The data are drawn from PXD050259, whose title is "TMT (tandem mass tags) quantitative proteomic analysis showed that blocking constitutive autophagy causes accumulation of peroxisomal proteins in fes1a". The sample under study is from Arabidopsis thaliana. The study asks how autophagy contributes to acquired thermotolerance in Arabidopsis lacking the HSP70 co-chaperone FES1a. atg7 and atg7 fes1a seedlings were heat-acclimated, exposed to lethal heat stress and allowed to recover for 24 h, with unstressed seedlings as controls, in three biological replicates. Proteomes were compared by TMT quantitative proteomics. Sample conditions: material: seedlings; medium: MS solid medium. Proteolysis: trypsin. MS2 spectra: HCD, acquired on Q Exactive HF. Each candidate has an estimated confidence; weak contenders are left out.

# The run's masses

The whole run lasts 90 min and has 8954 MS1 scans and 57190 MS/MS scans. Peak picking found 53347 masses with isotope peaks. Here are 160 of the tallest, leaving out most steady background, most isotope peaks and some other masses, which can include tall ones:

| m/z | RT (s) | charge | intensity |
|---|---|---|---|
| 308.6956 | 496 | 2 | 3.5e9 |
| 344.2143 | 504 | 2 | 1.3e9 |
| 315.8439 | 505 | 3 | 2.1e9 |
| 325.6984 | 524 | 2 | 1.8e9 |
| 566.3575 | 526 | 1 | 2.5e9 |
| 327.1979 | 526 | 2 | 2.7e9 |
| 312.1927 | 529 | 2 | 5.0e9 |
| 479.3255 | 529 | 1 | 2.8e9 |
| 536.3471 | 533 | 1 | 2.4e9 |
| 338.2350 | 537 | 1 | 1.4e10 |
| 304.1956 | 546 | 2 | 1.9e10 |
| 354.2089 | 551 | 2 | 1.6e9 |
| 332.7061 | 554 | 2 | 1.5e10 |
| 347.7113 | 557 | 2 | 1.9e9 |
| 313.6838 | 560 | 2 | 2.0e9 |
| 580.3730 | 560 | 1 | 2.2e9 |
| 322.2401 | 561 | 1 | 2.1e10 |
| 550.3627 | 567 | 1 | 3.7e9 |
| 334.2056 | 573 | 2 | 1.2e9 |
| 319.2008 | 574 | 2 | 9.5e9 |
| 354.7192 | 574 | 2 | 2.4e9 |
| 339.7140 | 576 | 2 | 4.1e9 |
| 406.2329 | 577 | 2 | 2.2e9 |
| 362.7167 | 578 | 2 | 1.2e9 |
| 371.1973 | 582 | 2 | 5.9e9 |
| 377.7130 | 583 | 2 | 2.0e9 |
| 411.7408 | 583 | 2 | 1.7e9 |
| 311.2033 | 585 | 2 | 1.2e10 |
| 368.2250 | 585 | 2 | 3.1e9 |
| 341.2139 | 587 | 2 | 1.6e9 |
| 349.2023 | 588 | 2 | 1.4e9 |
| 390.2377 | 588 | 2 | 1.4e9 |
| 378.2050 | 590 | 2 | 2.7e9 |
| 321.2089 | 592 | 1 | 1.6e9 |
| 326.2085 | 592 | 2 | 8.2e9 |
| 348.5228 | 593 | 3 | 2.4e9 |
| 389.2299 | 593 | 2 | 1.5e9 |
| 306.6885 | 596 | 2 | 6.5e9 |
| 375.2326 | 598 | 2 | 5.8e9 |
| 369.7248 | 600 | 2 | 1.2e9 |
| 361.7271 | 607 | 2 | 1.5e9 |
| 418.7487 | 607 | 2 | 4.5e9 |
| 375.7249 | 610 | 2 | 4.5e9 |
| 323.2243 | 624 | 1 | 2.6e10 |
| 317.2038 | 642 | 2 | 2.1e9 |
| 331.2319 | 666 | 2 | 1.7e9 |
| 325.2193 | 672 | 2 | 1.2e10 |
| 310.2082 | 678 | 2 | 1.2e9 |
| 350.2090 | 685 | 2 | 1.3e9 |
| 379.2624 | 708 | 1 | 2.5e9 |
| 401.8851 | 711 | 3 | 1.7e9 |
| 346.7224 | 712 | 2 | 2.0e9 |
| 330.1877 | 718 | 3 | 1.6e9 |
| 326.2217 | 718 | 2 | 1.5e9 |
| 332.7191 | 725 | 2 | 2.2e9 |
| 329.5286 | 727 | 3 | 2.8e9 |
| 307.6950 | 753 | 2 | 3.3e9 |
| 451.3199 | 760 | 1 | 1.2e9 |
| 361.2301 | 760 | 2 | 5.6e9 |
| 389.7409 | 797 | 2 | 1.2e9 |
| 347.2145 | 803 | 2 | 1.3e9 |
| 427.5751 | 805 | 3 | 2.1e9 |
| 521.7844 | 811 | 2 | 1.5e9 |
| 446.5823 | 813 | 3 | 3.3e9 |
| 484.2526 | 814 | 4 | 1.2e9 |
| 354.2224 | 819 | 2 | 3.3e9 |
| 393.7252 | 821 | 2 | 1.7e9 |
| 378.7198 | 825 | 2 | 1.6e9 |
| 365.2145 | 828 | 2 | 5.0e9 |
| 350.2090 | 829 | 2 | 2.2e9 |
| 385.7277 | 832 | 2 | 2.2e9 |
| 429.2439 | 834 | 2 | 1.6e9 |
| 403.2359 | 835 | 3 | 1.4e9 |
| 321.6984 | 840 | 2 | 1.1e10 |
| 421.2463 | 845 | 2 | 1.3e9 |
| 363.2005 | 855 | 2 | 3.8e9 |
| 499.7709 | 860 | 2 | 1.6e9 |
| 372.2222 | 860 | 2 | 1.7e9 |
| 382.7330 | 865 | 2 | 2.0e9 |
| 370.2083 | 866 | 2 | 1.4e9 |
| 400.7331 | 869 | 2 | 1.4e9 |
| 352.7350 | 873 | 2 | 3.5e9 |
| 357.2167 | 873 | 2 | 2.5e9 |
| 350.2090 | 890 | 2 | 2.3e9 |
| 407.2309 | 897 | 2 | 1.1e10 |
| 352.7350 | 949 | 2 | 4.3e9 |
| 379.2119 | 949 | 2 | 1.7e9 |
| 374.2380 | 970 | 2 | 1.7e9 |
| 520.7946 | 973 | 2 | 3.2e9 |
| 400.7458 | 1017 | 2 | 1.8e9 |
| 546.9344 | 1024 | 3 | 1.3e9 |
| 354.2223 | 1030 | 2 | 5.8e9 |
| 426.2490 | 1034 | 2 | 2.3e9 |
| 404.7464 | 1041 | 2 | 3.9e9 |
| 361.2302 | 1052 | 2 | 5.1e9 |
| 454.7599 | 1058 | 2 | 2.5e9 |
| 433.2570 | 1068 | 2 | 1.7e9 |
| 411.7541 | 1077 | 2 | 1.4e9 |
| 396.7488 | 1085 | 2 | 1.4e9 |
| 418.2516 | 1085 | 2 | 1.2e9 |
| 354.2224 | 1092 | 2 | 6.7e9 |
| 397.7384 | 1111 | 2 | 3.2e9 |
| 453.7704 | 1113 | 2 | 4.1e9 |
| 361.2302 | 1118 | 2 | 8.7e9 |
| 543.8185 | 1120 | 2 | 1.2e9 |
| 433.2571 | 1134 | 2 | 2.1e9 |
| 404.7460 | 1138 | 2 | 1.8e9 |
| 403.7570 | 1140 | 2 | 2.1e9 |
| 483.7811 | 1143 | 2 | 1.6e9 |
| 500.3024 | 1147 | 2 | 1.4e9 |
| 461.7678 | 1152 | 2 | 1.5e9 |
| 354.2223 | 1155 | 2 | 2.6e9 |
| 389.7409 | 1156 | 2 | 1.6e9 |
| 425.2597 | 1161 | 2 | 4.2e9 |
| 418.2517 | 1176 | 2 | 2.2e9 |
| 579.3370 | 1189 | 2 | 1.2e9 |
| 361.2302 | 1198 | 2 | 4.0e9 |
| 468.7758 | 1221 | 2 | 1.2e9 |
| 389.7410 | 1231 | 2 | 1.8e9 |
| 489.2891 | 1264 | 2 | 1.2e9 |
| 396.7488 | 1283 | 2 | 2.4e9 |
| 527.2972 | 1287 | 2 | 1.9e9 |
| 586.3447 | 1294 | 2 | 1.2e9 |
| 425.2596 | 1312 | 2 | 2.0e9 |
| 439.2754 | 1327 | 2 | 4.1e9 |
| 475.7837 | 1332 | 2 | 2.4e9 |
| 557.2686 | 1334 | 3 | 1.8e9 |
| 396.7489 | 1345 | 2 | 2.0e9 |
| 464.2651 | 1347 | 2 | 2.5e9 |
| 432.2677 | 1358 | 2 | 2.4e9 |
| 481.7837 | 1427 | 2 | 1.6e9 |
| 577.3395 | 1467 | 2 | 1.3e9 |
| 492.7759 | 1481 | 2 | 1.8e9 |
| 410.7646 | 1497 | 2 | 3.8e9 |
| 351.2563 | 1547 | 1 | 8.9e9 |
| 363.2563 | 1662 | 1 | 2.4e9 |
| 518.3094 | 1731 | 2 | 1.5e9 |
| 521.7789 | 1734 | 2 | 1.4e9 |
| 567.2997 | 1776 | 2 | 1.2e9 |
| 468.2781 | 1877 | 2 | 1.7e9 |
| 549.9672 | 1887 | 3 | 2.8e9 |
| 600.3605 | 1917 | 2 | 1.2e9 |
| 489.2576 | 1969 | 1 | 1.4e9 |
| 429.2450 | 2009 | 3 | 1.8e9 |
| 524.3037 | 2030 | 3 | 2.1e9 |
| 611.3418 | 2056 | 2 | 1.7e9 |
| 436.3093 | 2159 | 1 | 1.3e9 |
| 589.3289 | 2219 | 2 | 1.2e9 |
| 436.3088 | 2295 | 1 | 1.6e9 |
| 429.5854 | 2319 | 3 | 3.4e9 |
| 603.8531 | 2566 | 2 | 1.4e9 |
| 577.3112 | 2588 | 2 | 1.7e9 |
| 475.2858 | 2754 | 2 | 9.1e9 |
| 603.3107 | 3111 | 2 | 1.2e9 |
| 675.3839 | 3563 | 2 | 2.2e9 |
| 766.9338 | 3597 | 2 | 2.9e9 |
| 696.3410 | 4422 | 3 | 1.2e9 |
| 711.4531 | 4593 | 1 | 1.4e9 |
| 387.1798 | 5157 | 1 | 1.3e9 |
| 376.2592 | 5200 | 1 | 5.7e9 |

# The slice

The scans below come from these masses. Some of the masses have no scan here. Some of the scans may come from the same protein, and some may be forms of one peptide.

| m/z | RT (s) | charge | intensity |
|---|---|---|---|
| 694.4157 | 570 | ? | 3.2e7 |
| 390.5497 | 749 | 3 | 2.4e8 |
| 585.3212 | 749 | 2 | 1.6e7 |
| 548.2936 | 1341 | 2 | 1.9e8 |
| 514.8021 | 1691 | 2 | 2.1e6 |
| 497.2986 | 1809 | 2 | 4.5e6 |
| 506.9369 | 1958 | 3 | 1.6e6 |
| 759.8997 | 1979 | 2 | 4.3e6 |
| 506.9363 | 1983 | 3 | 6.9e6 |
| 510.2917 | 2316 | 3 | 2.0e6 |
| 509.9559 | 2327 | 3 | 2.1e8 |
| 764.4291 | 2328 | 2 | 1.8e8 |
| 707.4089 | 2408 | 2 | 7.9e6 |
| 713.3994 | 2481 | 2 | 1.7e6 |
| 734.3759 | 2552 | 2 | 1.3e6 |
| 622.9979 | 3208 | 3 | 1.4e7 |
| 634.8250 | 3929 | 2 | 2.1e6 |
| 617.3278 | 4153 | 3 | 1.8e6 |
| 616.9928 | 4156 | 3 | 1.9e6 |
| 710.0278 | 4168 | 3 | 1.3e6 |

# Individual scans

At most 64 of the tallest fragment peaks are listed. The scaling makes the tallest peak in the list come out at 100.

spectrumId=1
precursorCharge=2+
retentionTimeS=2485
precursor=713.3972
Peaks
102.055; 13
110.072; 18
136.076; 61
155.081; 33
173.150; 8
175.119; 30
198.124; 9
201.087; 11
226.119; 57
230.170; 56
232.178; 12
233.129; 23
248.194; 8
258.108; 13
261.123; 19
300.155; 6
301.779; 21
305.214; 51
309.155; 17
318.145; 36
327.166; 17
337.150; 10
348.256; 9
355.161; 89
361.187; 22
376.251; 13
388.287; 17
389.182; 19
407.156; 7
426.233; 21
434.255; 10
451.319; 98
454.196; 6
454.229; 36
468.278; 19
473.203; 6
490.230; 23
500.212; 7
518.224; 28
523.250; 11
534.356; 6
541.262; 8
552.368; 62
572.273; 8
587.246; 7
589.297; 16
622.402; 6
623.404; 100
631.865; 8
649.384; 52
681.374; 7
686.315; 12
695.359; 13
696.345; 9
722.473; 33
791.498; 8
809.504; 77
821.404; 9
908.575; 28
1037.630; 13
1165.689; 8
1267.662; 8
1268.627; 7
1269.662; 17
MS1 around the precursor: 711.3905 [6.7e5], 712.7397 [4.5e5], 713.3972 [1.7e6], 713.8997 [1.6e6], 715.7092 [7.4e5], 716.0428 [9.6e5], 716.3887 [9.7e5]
Marked peaks: [(451.319, "y1 +K[TMTpro]"), (552.368, "y2 +T"), (623.404, "y3 +A"), (722.473, "y4 +V"), (809.504, "y5 +S"), (908.575, "y6 +V"), (631.865, "y10²⁺"), (261.123, "b2 +YP"), (318.145, "b3 +G"), (389.182, "b4 +A"), (518.224, "b5 +E"), (534.356, "y2-H2O"), (791.498, "y5-H2O"), (500.212, "b5-H2O"), (686.315, "b7-H2O"), (233.129, "a2"), (361.187, "a4"), (490.230, "a5"), (155.081, "int. PG"), (201.087, "int. AE"), (226.119, "int. PGA"), (258.108, "int. GAE"), (300.155, "int. AEV"), (355.161, "int. PGAE"), (454.229, "int. PGAEV"), (541.262, "int. PGAEVS"), (102.055, "Imm-E"), (136.076, "Imm-Y"), (305.214, "cleaved tag")]
First choice: YPGAEVSVATK[TMTpro]
Posterior probability: 0.99
Source protein: Uncharacterized oxidoreductase At1g06690, chloroplastic (At1g06690, Q94A68)

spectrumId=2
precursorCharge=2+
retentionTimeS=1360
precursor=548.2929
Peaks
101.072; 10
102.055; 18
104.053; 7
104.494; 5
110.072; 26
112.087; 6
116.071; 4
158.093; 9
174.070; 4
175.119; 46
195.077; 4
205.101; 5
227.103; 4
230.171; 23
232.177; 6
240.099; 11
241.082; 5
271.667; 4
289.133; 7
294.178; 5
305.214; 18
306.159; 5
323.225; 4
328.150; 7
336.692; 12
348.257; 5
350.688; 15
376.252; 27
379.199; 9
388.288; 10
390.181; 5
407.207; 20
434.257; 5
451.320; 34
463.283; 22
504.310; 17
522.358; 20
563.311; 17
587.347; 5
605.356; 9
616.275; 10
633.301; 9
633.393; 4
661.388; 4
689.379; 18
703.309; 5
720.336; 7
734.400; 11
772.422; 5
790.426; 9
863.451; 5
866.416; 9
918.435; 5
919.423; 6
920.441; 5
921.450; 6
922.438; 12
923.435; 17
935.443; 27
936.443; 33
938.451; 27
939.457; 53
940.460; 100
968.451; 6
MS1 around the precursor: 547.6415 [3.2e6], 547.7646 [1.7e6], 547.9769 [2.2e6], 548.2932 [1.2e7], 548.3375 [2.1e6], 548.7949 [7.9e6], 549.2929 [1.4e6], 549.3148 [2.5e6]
Marked peaks: [(175.119, "y1 +R"), (306.159, "y2 +M"), (407.207, "y3 +T"), (633.301, "y5 +PE"), (720.336, "y6 +S"), (376.252, "b1 +[TMTpro]-A"), (463.283, "b2 +S"), (689.379, "b4 +PE"), (790.426, "b5 +T"), (158.093, "y1-NH3"), (289.133, "y2-NH3"), (390.181, "y3-NH3"), (616.275, "y5-NH3"), (703.309, "y6-NH3"), (772.422, "b5-H2O"), (348.257, "a1"), (661.388, "a4"), (328.150, "int. PET"), (102.055, "Imm-E"), (104.053, "Imm-M"), (112.087, "Imm-R-NH3"), (305.214, "cleaved tag")]
First choice: [TMTpro]-ASPETMR
Posterior probability: 0.98
Source protein: Catalase-3 (CAT3, Q42547) (or a close relative)

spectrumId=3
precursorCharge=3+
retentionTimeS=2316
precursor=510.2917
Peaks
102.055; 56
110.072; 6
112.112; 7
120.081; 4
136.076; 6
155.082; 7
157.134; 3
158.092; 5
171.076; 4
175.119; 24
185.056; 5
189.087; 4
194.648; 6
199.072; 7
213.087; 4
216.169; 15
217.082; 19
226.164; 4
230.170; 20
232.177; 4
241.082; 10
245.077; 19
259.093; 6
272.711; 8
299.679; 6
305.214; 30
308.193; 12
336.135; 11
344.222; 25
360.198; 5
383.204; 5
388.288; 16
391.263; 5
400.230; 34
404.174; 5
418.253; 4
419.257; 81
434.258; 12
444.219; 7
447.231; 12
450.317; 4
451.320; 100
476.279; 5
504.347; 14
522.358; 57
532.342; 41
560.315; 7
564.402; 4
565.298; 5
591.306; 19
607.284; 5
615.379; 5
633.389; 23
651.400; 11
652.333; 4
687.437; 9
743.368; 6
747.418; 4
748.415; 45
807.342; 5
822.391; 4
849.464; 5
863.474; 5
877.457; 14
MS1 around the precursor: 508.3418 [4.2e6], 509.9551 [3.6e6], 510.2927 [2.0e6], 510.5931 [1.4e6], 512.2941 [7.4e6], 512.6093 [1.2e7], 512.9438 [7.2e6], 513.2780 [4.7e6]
Marked peaks: [(451.320, "y1 +K[TMTpro]"), (226.164, "y1²⁺"), (522.358, "y2 +A"), (651.400, "y3 +E"), (419.257, "b1 +[TMTpro]-N"), (532.342, "b2 +L"), (633.389, "b3 +T"), (748.415, "b4 +D"), (877.457, "b5 +E"), (615.379, "b3-H2O"), (391.263, "a1"), (504.347, "a2"), (849.464, "a5"), (189.087, "int. TD-CO"), (199.072, "int. TD-H2O"), (217.082, "int. TD"), (241.082, "int. EE-H2O"), (245.077, "int. DE"), (259.093, "int. EE"), (102.055, "Imm-E"), (305.214, "cleaved tag")]
First choice: [TMTpro]-NLTDEEAK[TMTpro] picked at isotope +1
Posterior probability: 0.99
Source protein: Catalase-3 (CAT3, Q42547)

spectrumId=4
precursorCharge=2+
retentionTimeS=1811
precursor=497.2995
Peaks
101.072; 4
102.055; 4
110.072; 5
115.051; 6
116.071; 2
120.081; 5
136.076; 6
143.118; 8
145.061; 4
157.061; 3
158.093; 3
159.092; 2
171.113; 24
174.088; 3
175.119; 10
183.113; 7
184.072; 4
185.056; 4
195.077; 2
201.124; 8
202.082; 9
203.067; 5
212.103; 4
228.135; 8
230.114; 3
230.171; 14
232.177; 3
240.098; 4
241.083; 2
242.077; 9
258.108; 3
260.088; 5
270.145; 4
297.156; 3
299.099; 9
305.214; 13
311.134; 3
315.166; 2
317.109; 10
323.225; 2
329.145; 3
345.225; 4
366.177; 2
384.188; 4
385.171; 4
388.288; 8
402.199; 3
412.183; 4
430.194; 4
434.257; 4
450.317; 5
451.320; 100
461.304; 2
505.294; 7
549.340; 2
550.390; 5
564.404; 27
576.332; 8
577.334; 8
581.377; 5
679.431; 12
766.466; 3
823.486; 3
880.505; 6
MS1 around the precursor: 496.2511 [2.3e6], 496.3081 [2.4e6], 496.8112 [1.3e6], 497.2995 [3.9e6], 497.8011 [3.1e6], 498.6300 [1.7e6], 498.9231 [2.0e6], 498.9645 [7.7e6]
Marked peaks: [(451.320, "y1 +K[TMTpro]"), (564.404, "y2 +L"), (679.431, "y3 +D"), (766.466, "y4 +S"), (823.486, "y5 +G"), (880.505, "y6 +G"), (171.113, "b2 +LG"), (228.135, "b3 +G"), (315.166, "b4 +S"), (430.194, "b5 +D"), (297.156, "b4-H2O"), (412.183, "b5-H2O"), (143.118, "a2"), (402.199, "a5"), (115.051, "int. GG"), (145.061, "int. GS"), (184.072, "int. GGS-H2O"), (185.056, "int. SD-H2O"), (202.082, "int. GGS"), (203.067, "int. SD"), (242.077, "int. GSD-H2O"), (260.088, "int. GSD"), (317.109, "int. GGSD"), (305.214, "cleaved tag")]
First choice: LGGSDLK[TMTpro]
Posterior probability: 0.99
Source protein: Uncharacterized oxidoreductase At1g06690, chloroplastic (At1g06690, Q94A68)

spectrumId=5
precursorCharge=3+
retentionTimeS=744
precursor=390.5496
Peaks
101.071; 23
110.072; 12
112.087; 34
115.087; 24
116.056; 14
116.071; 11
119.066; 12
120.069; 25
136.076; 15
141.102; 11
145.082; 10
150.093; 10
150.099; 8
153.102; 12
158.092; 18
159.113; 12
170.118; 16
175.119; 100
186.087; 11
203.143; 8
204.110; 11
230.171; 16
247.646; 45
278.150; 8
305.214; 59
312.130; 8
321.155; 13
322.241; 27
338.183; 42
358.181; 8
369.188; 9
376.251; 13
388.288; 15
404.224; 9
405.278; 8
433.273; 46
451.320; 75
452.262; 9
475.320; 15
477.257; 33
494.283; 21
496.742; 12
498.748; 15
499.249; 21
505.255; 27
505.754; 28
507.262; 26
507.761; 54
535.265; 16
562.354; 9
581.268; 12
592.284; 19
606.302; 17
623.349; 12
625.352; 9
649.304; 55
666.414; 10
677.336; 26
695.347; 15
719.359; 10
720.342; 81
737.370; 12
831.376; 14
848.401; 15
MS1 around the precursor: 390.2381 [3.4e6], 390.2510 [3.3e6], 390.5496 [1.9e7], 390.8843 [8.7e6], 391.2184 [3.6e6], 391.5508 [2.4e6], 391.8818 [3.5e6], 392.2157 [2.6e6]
Marked peaks: [(175.119, "y1 +R"), (338.183, "y2 +Y"), (494.283, "y3 +R"), (247.646, "y3²⁺"), (737.370, "y6 +AGD"), (369.188, "y6²⁺"), (433.273, "b1 +[TMTpro]-Q"), (158.092, "y1-NH3"), (321.155, "y2-NH3"), (477.257, "y3-NH3"), (592.284, "y4-NH3"), (649.304, "y5-NH3"), (719.359, "y6-H2O"), (720.342, "y6-NH3"), (405.278, "a1"), (101.071, "Imm-Q"), (112.087, "Imm-R-NH3"), (136.076, "Imm-Y"), (305.214, "cleaved tag")]
First choice: [TMTpro]-QAGDRYR
Posterior probability: 0.90
Source protein: Catalase-3 (CAT3, Q42547)

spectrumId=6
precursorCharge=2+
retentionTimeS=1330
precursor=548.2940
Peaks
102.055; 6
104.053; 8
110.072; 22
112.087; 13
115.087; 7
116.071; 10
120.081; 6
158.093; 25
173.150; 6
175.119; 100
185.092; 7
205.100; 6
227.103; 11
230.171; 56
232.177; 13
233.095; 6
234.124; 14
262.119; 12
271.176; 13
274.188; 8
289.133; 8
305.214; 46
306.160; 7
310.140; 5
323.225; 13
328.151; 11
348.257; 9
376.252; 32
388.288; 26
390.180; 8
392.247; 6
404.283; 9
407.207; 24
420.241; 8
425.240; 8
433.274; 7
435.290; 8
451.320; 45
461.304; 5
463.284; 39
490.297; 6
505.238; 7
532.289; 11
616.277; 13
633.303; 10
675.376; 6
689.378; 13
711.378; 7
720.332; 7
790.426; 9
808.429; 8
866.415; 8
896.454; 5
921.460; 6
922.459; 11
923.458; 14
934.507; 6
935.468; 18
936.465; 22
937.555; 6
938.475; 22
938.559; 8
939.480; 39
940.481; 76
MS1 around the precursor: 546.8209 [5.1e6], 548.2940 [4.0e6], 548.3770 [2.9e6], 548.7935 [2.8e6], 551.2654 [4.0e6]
Same precursor as scan 2. The peaks in common include scan 2's b2, b4, b5, y1, y2, y3, y5 and y6.
Marked peaks: [(175.119, "y1 +R"), (306.160, "y2 +M"), (407.207, "y3 +T"), (633.303, "y5 +PE"), (720.332, "y6 +S"), (376.252, "b1 +[TMTpro]-A"), (463.284, "b2 +S"), (689.378, "b4 +PE"), (790.426, "b5 +T"), (921.460, "b6 +M"), (158.093, "y1-NH3"), (289.133, "y2-NH3"), (390.180, "y3-NH3"), (616.277, "y5-NH3"), (348.257, "a1"), (435.290, "a2"), (310.140, "int. PET-H2O"), (328.151, "int. PET"), (102.055, "Imm-E"), (104.053, "Imm-M"), (112.087, "Imm-R-NH3"), (305.214, "cleaved tag")]
First choice: [TMTpro]-ASPETMR
Posterior probability: 0.95
Source protein: Catalase-3 (CAT3, Q42547) (or a close relative)

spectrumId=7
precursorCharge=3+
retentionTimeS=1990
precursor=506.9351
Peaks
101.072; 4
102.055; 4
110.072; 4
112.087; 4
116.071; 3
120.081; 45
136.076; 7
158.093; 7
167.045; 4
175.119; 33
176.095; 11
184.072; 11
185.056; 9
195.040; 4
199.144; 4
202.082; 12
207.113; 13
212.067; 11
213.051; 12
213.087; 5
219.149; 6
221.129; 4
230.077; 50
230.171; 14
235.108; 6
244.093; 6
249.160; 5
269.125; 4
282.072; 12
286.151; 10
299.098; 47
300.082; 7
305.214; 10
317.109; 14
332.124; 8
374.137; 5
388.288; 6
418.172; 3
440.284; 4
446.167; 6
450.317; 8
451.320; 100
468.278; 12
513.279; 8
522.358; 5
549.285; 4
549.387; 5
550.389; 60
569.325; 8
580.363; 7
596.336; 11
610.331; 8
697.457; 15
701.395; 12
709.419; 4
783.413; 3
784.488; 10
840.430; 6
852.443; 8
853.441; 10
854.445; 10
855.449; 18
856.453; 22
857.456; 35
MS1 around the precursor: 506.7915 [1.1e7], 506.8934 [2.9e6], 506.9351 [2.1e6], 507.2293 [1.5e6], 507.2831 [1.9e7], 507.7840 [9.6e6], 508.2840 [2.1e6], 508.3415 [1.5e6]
Marked peaks: [(175.119, "y1 +R"), (513.279, "y5"), (610.331, "y6 +P"), (468.278, "b1 +[TMTpro]-Y"), (569.325, "b2 +T"), (158.093, "y1-NH3"), (440.284, "a1"), (102.055, "Imm-E"), (112.087, "Imm-R-NH3"), (136.076, "Imm-Y"), (305.214, "cleaved tag")]
First choice: [TMTpro]-YTPENPPSGPR
Posterior probability: 0.90
Source protein: Uncharacterized oxidoreductase At1g06690, chloroplastic (At1g06690, Q94A68)

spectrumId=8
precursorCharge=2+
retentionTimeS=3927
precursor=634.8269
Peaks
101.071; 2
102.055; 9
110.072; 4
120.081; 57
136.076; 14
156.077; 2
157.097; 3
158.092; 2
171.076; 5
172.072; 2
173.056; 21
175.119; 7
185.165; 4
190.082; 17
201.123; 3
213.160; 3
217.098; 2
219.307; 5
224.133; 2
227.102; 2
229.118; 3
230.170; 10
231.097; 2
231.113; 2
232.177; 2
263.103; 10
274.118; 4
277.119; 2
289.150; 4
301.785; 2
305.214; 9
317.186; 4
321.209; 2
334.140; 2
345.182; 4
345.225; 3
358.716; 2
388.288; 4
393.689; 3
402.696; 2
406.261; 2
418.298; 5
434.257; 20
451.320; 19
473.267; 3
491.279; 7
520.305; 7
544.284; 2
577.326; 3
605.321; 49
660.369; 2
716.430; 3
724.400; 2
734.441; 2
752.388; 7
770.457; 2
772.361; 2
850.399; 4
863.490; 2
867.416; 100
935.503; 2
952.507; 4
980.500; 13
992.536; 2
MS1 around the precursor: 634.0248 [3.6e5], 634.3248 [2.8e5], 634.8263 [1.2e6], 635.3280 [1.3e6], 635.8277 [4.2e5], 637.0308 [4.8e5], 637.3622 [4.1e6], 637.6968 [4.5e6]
Marked peaks: [(190.082, "y2 +GN"), (289.150, "y3 +V"), (434.257, "b1 +[TMTpro]-E"), (491.279, "b2 +G"), (605.321, "b3 +N"), (752.388, "b4 +F"), (867.416, "b5 +D"), (980.500, "b6 +L"), (172.072, "y2-H2O"), (173.056, "y2-NH3"), (473.267, "b2-H2O"), (406.261, "a1"), (577.326, "a3"), (952.507, "a6"), (157.097, "int. VG"), (185.165, "int. LV-CO"), (201.123, "int. DL-CO"), (213.160, "int. LV"), (229.118, "int. DL"), (263.103, "int. FD"), (102.055, "Imm-E"), (120.081, "Imm-F"), (305.214, "cleaved tag")]
First choice: [TMTpro]-EGNFDLVGN
Posterior probability: 0.99
Source protein: Catalase-3 (CAT3, Q42547) (or a close relative)

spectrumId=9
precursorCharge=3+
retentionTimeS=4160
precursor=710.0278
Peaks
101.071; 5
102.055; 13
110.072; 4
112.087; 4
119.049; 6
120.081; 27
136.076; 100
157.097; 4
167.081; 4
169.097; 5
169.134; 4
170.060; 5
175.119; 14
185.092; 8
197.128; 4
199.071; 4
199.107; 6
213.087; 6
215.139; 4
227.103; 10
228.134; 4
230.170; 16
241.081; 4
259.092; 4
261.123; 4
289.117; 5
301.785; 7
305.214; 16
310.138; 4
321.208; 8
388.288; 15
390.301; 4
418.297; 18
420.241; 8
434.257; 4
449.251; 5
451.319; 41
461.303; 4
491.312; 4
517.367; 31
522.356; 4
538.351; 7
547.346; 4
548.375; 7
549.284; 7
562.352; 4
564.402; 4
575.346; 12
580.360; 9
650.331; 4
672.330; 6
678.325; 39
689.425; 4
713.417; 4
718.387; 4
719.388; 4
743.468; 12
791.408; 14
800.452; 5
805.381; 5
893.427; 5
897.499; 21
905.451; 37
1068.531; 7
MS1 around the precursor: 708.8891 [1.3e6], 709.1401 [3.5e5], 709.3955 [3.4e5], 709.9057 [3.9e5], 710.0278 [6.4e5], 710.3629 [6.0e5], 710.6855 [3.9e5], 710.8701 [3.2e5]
Marked peaks: [(713.417, "y3 +K[TMTpro]FD"), (800.452, "y4 +S"), (897.499, "y5 +P"), (449.251, "y5²⁺"), (420.241, "b1 +[TMTpro]-D"), (549.284, "b2 +E"), (678.325, "b3 +E"), (791.408, "b4 +I"), (905.451, "b5 +N"), (650.331, "a3"), (157.097, "int. PS-CO"), (167.081, "int. PS-H2O"), (185.092, "int. PS"), (228.134, "int. IN"), (241.081, "int. EE-H2O"), (259.092, "int. EE"), (261.123, "int. YP"), (102.055, "Imm-E"), (120.081, "Imm-F"), (136.076, "Imm-Y"), (305.214, "cleaved tag")]
First choice: [TMTpro]-DEEINYYPSK[TMTpro]FD
Posterior probability: 0.99
Source protein: Catalase-3 (CAT3, Q42547)

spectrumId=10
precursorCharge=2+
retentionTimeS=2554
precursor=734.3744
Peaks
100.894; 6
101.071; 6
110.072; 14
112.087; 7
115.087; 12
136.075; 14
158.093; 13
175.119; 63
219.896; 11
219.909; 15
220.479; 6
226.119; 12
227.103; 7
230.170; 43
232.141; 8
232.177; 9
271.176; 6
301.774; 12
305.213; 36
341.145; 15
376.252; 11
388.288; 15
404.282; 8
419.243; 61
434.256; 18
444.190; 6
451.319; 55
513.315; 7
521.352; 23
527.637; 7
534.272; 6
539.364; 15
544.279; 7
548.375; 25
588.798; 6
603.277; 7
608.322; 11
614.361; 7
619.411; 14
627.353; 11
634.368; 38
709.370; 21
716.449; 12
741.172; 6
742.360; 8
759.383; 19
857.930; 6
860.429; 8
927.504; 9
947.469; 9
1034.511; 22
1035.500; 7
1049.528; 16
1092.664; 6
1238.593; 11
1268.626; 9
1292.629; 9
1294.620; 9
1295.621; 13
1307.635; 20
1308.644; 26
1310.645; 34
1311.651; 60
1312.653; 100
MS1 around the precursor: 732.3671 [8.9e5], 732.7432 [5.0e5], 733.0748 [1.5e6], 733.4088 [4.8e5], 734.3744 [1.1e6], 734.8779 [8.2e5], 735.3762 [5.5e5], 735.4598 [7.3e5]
Marked peaks: [(175.119, "y1 +R"), (419.243, "y3 +ML"), (534.272, "y4 +D"), (759.383, "y6 +PQ"), (860.429, "y7 +T"), (947.469, "y8 +S"), (434.256, "b1 +[TMTpro]-E"), (608.322, "b3 +SS"), (709.370, "b4 +T"), (158.093, "y1-NH3"), (271.176, "y2-NH3"), (742.360, "y6-NH3"), (341.145, "int. PQD"), (101.071, "Imm-Q"), (112.087, "Imm-R-NH3"), (305.213, "cleaved tag")]
First choice: [TMTpro]-ESSTPQDMLR
Posterior probability: 0.98
Source protein: Protein root UVB sensitive 1, chloroplastic (RUS1, Q7X6P3)

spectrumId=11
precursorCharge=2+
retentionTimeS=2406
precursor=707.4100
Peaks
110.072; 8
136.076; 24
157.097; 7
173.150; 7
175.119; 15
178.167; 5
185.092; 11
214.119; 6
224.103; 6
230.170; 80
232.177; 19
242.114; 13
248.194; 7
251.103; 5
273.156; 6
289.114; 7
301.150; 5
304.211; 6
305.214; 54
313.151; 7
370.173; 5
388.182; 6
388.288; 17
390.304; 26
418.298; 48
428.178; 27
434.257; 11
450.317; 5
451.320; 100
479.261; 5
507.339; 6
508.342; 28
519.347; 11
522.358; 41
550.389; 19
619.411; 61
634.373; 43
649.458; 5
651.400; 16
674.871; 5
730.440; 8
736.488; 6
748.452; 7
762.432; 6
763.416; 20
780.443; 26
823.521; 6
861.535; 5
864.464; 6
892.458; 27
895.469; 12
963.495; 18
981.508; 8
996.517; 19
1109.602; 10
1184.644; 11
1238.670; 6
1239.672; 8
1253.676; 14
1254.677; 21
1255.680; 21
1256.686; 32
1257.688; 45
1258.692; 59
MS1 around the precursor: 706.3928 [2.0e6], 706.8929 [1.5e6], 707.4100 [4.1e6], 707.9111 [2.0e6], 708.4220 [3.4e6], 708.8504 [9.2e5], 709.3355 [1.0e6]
Marked peaks: [(451.320, "y1 +K[TMTpro]"), (522.358, "y2 +A"), (651.400, "y3 +E"), (780.443, "y4 +E"), (895.469, "y5 +D"), (996.517, "y6 +T"), (418.298, "b1 +[TMTpro]-L"), (519.347, "b2 +T"), (634.373, "b3 +D"), (763.416, "b4 +E"), (892.458, "b5 +E"), (963.495, "b6 +A"), (762.432, "y4-H2O"), (390.304, "a1"), (864.464, "a5"), (305.214, "cleaved tag")]
First choice: [TMTpro]-LTDEEAK[TMTpro]
Posterior probability: 0.95
Source protein: Catalase-3 (CAT3, Q42547) (or a close relative)

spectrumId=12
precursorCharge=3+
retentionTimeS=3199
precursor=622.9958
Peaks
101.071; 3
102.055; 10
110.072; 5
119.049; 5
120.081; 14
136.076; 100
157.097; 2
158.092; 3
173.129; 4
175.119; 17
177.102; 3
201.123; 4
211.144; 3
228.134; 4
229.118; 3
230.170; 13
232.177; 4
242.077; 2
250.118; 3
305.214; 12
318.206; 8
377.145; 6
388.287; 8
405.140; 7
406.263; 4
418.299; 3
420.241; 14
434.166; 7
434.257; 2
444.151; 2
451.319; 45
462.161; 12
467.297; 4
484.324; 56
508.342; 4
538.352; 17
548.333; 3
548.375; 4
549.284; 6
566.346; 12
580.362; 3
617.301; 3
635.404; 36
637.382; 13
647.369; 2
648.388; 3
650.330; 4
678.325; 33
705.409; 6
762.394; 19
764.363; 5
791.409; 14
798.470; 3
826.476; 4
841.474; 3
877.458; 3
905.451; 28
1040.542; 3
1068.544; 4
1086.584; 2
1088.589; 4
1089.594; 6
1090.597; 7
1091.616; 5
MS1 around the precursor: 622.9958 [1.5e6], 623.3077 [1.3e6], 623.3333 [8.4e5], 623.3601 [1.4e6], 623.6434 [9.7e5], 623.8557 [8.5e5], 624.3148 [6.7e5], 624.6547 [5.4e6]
Marked peaks: [(451.319, "y1 +K[TMTpro]"), (538.352, "y2 +S"), (635.404, "y3 +P"), (318.206, "y3²⁺"), (798.470, "y4 +Y"), (420.241, "b1 +[TMTpro]-D"), (549.284, "b2 +E"), (678.325, "b3 +E"), (791.409, "b4 +I"), (905.451, "b5 +N"), (650.330, "a3"), (877.458, "a5"), (228.134, "int. IN"), (102.055, "Imm-E"), (136.076, "Imm-Y"), (305.214, "cleaved tag")]
First choice: [TMTpro]-DEEINYYPSK[TMTpro] picked at isotope +1
Posterior probability: 0.99
Source protein: Catalase-3 (CAT3, Q42547)

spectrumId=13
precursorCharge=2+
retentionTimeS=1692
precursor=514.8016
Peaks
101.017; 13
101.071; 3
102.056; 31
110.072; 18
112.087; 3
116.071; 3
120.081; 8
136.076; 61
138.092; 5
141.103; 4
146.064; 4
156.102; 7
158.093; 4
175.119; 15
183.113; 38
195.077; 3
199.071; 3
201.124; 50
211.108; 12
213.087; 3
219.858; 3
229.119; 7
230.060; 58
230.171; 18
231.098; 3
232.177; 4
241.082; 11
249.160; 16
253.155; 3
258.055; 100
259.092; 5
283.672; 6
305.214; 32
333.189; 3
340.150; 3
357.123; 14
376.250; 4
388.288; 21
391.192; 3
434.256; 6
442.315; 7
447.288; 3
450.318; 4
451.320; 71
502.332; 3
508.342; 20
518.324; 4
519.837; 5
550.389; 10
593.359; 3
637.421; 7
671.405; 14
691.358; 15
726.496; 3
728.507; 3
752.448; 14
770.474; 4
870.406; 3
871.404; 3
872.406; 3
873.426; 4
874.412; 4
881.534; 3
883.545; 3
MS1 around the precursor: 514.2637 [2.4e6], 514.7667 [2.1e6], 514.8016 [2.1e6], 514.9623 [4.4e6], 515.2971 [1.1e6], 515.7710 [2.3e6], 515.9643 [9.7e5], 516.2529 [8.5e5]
Marked peaks: nothing assigned
First choice: no reliable match

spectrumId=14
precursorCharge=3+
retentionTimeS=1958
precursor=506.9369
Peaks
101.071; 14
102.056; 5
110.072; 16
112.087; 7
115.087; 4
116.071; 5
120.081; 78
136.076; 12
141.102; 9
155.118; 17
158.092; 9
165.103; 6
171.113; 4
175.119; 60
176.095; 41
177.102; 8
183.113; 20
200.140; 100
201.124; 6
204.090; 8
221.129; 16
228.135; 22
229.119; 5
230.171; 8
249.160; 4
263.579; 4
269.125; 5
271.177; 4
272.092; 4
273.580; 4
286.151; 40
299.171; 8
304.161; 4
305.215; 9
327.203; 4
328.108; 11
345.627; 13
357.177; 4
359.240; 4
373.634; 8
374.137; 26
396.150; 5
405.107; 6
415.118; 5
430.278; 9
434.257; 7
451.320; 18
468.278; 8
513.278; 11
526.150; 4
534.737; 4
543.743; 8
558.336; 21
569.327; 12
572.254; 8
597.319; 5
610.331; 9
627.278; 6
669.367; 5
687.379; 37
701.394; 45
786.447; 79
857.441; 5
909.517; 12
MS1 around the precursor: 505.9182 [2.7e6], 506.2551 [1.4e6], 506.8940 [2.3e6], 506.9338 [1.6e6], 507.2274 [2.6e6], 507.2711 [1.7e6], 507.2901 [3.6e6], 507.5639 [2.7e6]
Same precursor as scan 7. Shared peaks include that scan's b1, b2, y1, y5 and y6.
Marked peaks: [(175.119, "y1 +R"), (165.103, "y3²⁺ +GP"), (513.278, "y5 +PS"), (610.331, "y6 +P"), (468.278, "b1 +[TMTpro]-Y"), (569.327, "b2 +T"), (158.092, "y1-NH3"), (102.056, "Imm-E"), (112.087, "Imm-R-NH3"), (136.076, "Imm-Y"), (305.215, "cleaved tag")]
First choice: [TMTpro]-YTPENPPSGPR
Posterior probability: 0.90
Source protein: Uncharacterized oxidoreductase At1g06690, chloroplastic (At1g06690, Q94A68)

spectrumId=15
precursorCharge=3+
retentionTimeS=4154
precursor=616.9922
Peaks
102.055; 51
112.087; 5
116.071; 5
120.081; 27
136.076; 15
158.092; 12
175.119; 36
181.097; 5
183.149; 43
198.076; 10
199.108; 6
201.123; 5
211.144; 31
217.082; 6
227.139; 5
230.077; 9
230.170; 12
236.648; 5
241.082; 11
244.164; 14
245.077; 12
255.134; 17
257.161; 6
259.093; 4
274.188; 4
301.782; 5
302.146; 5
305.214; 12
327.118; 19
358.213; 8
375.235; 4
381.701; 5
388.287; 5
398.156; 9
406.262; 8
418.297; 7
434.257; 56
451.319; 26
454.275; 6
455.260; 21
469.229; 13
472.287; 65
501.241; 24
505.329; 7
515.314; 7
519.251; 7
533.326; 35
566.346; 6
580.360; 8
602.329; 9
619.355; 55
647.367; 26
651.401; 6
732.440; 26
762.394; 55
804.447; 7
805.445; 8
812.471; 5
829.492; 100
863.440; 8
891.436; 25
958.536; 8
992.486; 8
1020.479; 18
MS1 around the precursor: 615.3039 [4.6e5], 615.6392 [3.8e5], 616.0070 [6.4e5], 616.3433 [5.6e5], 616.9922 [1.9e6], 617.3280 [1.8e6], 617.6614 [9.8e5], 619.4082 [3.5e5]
Marked peaks: [(175.119, "y1 +R"), (274.188, "y2 +V"), (375.235, "y3 +T"), (472.287, "y4 +P"), (236.648, "y4²⁺"), (619.355, "y5 +F"), (732.440, "y6 +L"), (829.492, "y7 +P"), (958.536, "y8 +E"), (434.257, "b1 +[TMTpro]-E"), (533.326, "b2 +V"), (647.367, "b3 +N"), (762.394, "b4 +D"), (891.436, "b5 +E"), (1020.479, "b6 +E"), (158.092, "y1-NH3"), (257.161, "y2-NH3"), (454.275, "y4-H2O"), (455.260, "y4-NH3"), (602.329, "y5-NH3"), (812.471, "y7-NH3"), (515.314, "b2-H2O"), (406.262, "a1"), (505.329, "a2"), (863.440, "a5"), (992.486, "a6"), (181.097, "int. PT-H2O"), (183.149, "int. PL-CO"), (199.108, "int. PT"), (201.123, "int. TV"), (211.144, "int. PL"), (217.082, "int. DE-CO"), (230.077, "int. ND"), (241.082, "int. EE-H2O"), (245.077, "int. DE"), (259.093, "int. EE"), (358.213, "int. PLF"), (469.229, "int. EEPL"), (102.055, "Imm-E"), (112.087, "Imm-R-NH3"), (120.081, "Imm-F"), (305.214, "cleaved tag")]
First choice: [TMTpro]-EVNDEEPLFPTVR
Posterior probability: 0.99
Source protein: Protein root UVB sensitive 1, chloroplastic (RUS1, Q7X6P3)

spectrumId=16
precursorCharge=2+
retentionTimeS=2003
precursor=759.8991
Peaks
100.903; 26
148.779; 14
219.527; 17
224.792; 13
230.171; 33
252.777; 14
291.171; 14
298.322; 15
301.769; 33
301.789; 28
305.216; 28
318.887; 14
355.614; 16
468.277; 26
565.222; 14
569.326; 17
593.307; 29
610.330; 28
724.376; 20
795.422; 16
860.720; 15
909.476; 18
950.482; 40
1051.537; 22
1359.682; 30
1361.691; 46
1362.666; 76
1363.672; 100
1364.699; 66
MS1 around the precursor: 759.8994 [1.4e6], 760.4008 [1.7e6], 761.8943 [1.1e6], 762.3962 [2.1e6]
Same neutral mass as scan 7, at another charge and at about the same time. Shared peaks include scan 7's b1, b2 and y6.
Marked peaks: [(610.330, "y6"), (724.376, "y7 +N"), (950.482, "y9 +PE"), (1051.537, "y10 +T"), (468.277, "b1 +[TMTpro]-Y"), (569.326, "b2 +T"), (795.422, "b4 +PE"), (909.476, "b5 +N"), (593.307, "y6-NH3"), (305.216, "cleaved tag")]
First choice: [TMTpro]-YTPENPPSGPR
Posterior probability: 0.90
Source protein: Uncharacterized oxidoreductase At1g06690, chloroplastic (At1g06690, Q94A68)

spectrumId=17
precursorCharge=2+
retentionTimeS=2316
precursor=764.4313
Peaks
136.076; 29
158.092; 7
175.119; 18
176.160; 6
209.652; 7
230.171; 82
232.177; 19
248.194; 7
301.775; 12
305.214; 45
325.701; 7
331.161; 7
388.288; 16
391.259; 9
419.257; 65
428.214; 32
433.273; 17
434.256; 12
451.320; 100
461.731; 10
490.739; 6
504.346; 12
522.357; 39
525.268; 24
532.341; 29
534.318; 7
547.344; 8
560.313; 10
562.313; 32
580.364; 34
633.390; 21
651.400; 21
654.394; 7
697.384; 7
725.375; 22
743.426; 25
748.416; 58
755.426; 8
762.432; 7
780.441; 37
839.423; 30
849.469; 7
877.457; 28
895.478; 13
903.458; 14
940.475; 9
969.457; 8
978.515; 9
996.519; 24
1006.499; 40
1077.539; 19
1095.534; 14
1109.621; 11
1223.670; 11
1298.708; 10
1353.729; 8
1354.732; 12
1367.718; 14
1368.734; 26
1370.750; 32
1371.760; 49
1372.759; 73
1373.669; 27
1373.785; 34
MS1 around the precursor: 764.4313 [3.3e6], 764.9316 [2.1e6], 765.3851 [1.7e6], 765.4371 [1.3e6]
Against scan 11, this peptide measures about 114.04 Da heavier. The peaks in common include scan 11's y1, y2, y3, y4 and y6. Shifted by that mass: that scan's b1 to 532.341 (b2 here), b2 to 633.390 (b3 here), b3 to 748.416 (b4 here), b4 to 877.457 (b5 here), b5 to 1006.499 (b6 here).
Marked peaks: [(451.320, "y1 +K[TMTpro]"), (522.357, "y2 +A"), (651.400, "y3 +E"), (780.441, "y4 +E"), (996.519, "y6 +TD"), (419.257, "b1 +[TMTpro]-N"), (532.341, "b2 +L"), (633.390, "b3 +T"), (748.416, "b4 +D"), (877.457, "b5 +E"), (1006.499, "b6 +E"), (1077.539, "b7 +A"), (762.432, "y4-H2O"), (978.515, "y6-H2O"), (391.259, "a1"), (504.346, "a2"), (849.469, "a5"), (755.426, "parent-H2O²⁺"), (305.214, "cleaved tag")]
First choice: [TMTpro]-NLTDEEAK[TMTpro]
Posterior probability: 0.99
Source protein: Catalase-3 (CAT3, Q42547)

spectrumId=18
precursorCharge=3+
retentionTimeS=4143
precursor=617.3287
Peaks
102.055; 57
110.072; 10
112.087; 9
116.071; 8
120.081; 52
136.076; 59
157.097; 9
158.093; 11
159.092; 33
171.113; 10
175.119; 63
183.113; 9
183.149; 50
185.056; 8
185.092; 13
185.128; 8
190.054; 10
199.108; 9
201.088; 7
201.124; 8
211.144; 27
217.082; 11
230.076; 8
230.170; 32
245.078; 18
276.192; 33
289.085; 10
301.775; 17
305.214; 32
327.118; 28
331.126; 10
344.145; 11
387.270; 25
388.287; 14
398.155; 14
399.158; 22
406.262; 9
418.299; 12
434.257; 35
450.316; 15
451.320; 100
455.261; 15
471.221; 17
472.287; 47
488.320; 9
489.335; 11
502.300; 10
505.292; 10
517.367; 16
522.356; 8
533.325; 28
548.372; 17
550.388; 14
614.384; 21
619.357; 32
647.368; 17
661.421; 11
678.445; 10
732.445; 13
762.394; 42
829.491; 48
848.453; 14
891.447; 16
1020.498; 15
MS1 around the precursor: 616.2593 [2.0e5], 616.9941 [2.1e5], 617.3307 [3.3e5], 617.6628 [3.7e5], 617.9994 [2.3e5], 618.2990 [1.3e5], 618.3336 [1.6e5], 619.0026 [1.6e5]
Marked peaks: [(175.119, "y1 +R"), (472.287, "y4 +PTV"), (619.357, "y5 +F"), (732.445, "y6 +L"), (829.491, "y7 +P"), (434.257, "b1 +[TMTpro]-E"), (533.325, "b2 +V"), (647.368, "b3 +N"), (762.394, "b4 +D"), (158.093, "y1-NH3"), (455.261, "y4-NH3"), (406.262, "a1"), (102.055, "Imm-E"), (112.087, "Imm-R-NH3"), (120.081, "Imm-F"), (305.214, "cleaved tag")]
First choice: [TMTpro]-EVNDEEPLFPTVR picked at isotope +1
Posterior probability: 0.99
Source protein: Protein root UVB sensitive 1, chloroplastic (RUS1, Q7X6P3)

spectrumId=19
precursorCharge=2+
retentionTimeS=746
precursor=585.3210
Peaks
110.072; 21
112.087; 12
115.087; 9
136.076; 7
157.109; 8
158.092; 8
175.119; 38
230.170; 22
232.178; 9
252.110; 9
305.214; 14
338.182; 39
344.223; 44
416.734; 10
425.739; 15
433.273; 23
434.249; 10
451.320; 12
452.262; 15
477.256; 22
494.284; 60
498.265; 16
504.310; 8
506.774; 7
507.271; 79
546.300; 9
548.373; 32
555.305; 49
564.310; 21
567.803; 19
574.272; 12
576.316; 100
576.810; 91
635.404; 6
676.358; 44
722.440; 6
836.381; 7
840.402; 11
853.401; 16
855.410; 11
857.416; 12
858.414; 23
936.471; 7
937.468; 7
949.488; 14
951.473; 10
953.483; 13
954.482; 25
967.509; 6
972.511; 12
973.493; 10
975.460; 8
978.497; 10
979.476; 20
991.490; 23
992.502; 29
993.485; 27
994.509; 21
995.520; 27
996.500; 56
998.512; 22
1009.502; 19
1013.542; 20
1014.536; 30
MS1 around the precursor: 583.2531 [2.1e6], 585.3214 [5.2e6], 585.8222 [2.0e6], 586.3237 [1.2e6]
Same neutral mass as scan 5, in a different charge state and at about the same time. Recurring here: scan 5's b1, y1, y2 and y3.
Marked peaks: [(175.119, "y1 +R"), (338.182, "y2 +Y"), (494.284, "y3 +R"), (433.273, "b1 +[TMTpro]-Q"), (504.310, "b2 +A"), (676.358, "b4 +GD"), (416.734, "b5²⁺ +R"), (995.520, "b6 +Y"), (498.265, "b6²⁺"), (157.109, "y1-H2O"), (158.092, "y1-NH3"), (477.256, "y3-NH3"), (978.497, "b6-NH3"), (576.316, "parent-H2O²⁺"), (576.810, "parent-NH3²⁺"), (112.087, "Imm-R-NH3"), (136.076, "Imm-Y"), (305.214, "cleaved tag")]
First choice: [TMTpro]-QAGDRYR
Posterior probability: 0.95
Source protein: Catalase-3 (CAT3, Q42547)

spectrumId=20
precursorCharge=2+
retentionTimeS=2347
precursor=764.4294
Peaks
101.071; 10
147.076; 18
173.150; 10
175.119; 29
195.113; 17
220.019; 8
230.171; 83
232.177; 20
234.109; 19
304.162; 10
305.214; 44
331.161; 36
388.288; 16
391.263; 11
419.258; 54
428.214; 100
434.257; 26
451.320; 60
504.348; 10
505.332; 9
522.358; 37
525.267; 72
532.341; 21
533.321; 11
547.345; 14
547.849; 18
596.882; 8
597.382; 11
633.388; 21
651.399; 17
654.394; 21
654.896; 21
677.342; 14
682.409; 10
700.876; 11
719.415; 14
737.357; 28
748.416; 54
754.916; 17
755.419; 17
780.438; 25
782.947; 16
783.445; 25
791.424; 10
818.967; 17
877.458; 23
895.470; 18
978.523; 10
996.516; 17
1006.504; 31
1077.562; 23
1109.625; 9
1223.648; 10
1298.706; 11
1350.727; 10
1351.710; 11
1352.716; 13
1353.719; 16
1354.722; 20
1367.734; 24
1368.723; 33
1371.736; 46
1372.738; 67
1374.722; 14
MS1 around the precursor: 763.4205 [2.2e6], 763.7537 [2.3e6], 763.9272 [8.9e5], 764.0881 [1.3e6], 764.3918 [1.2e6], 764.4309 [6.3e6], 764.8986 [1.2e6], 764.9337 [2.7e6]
Same precursor as scan 17. The peaks in common include scan 17's b4, b5, b6, y1, y2, y3, y4 and y6.
Marked peaks: [(451.320, "y1 +K[TMTpro]"), (522.358, "y2 +A"), (651.399, "y3 +E"), (780.438, "y4 +E"), (895.470, "y5 +D"), (996.516, "y6 +T"), (419.258, "b1 +[TMTpro]-N"), (532.341, "b2 +L"), (633.388, "b3 +T"), (748.416, "b4 +D"), (877.458, "b5 +E"), (1006.504, "b6 +E"), (505.332, "y2-NH3"), (391.263, "a1"), (504.348, "a2"), (755.419, "parent-H2O²⁺"), (305.214, "cleaved tag")]
First choice: [TMTpro]-NLTDEEAK[TMTpro]
Posterior probability: 0.99
Source protein: Catalase-3 (CAT3, Q42547)

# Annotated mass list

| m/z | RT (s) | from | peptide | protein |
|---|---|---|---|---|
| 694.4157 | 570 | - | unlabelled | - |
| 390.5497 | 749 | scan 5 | [TMTpro]-QAGDRYR | CAT3 |
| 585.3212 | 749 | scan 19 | [TMTpro]-QAGDRYR | CAT3 |
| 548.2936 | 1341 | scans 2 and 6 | [TMTpro]-ASPETMR | CAT3 (or a close relative) |
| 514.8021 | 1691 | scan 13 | unlabelled | - |
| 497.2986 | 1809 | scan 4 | LGGSDLK[TMTpro] | At1g06690 |
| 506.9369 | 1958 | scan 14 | [TMTpro]-YTPENPPSGPR | At1g06690 |
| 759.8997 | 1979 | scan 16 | [TMTpro]-YTPENPPSGPR | At1g06690 |
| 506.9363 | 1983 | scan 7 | [TMTpro]-YTPENPPSGPR | At1g06690 |
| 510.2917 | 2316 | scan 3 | [TMTpro]-NLTDEEAK[TMTpro] picked at isotope +1 | CAT3 |
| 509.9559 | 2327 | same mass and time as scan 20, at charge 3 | [TMTpro]-NLTDEEAK[TMTpro] | CAT3 |
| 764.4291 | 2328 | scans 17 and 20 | [TMTpro]-NLTDEEAK[TMTpro] | CAT3 |
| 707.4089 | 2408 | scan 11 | [TMTpro]-LTDEEAK[TMTpro] | CAT3 (or a close relative) |
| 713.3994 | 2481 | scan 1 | YPGAEVSVATK[TMTpro] | At1g06690 |
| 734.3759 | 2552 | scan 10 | [TMTpro]-ESSTPQDMLR | RUS1 |
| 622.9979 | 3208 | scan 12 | [TMTpro]-DEEINYYPSK[TMTpro] picked at isotope +1 | CAT3 |
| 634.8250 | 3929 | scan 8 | [TMTpro]-EGNFDLVGN | CAT3 (or a close relative) |
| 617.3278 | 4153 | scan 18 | [TMTpro]-EVNDEEPLFPTVR picked at isotope +1 | RUS1 |
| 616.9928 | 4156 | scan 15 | [TMTpro]-EVNDEEPLFPTVR | RUS1 |
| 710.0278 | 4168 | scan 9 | [TMTpro]-DEEINYYPSK[TMTpro]FD | CAT3 |

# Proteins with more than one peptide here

- Scans 1, 4, 7, 14 and 16: 3 peptides of Uncharacterized oxidoreductase At1g06690, chloroplastic (At1g06690, Q94A68). These scans cover residues 51-57, 134-144 and 274-284 of its 377 residues.
- Scans 2, 3, 5, 6, 8, 9, 11, 12, 17, 19 and 20: 7 peptides of Catalase-3 (CAT3, Q42547). These scans cover residues 111-117, 130-138, 234-241, 387-398 and 430-436 of its 492 residues. 3 of the peptides could also come from a close relative.
- Scans 10, 15 and 18: 2 peptides of Protein root UVB sensitive 1, chloroplastic (RUS1, Q7X6P3). These scans cover residues 429-441 and 514-523 of its 608 residues.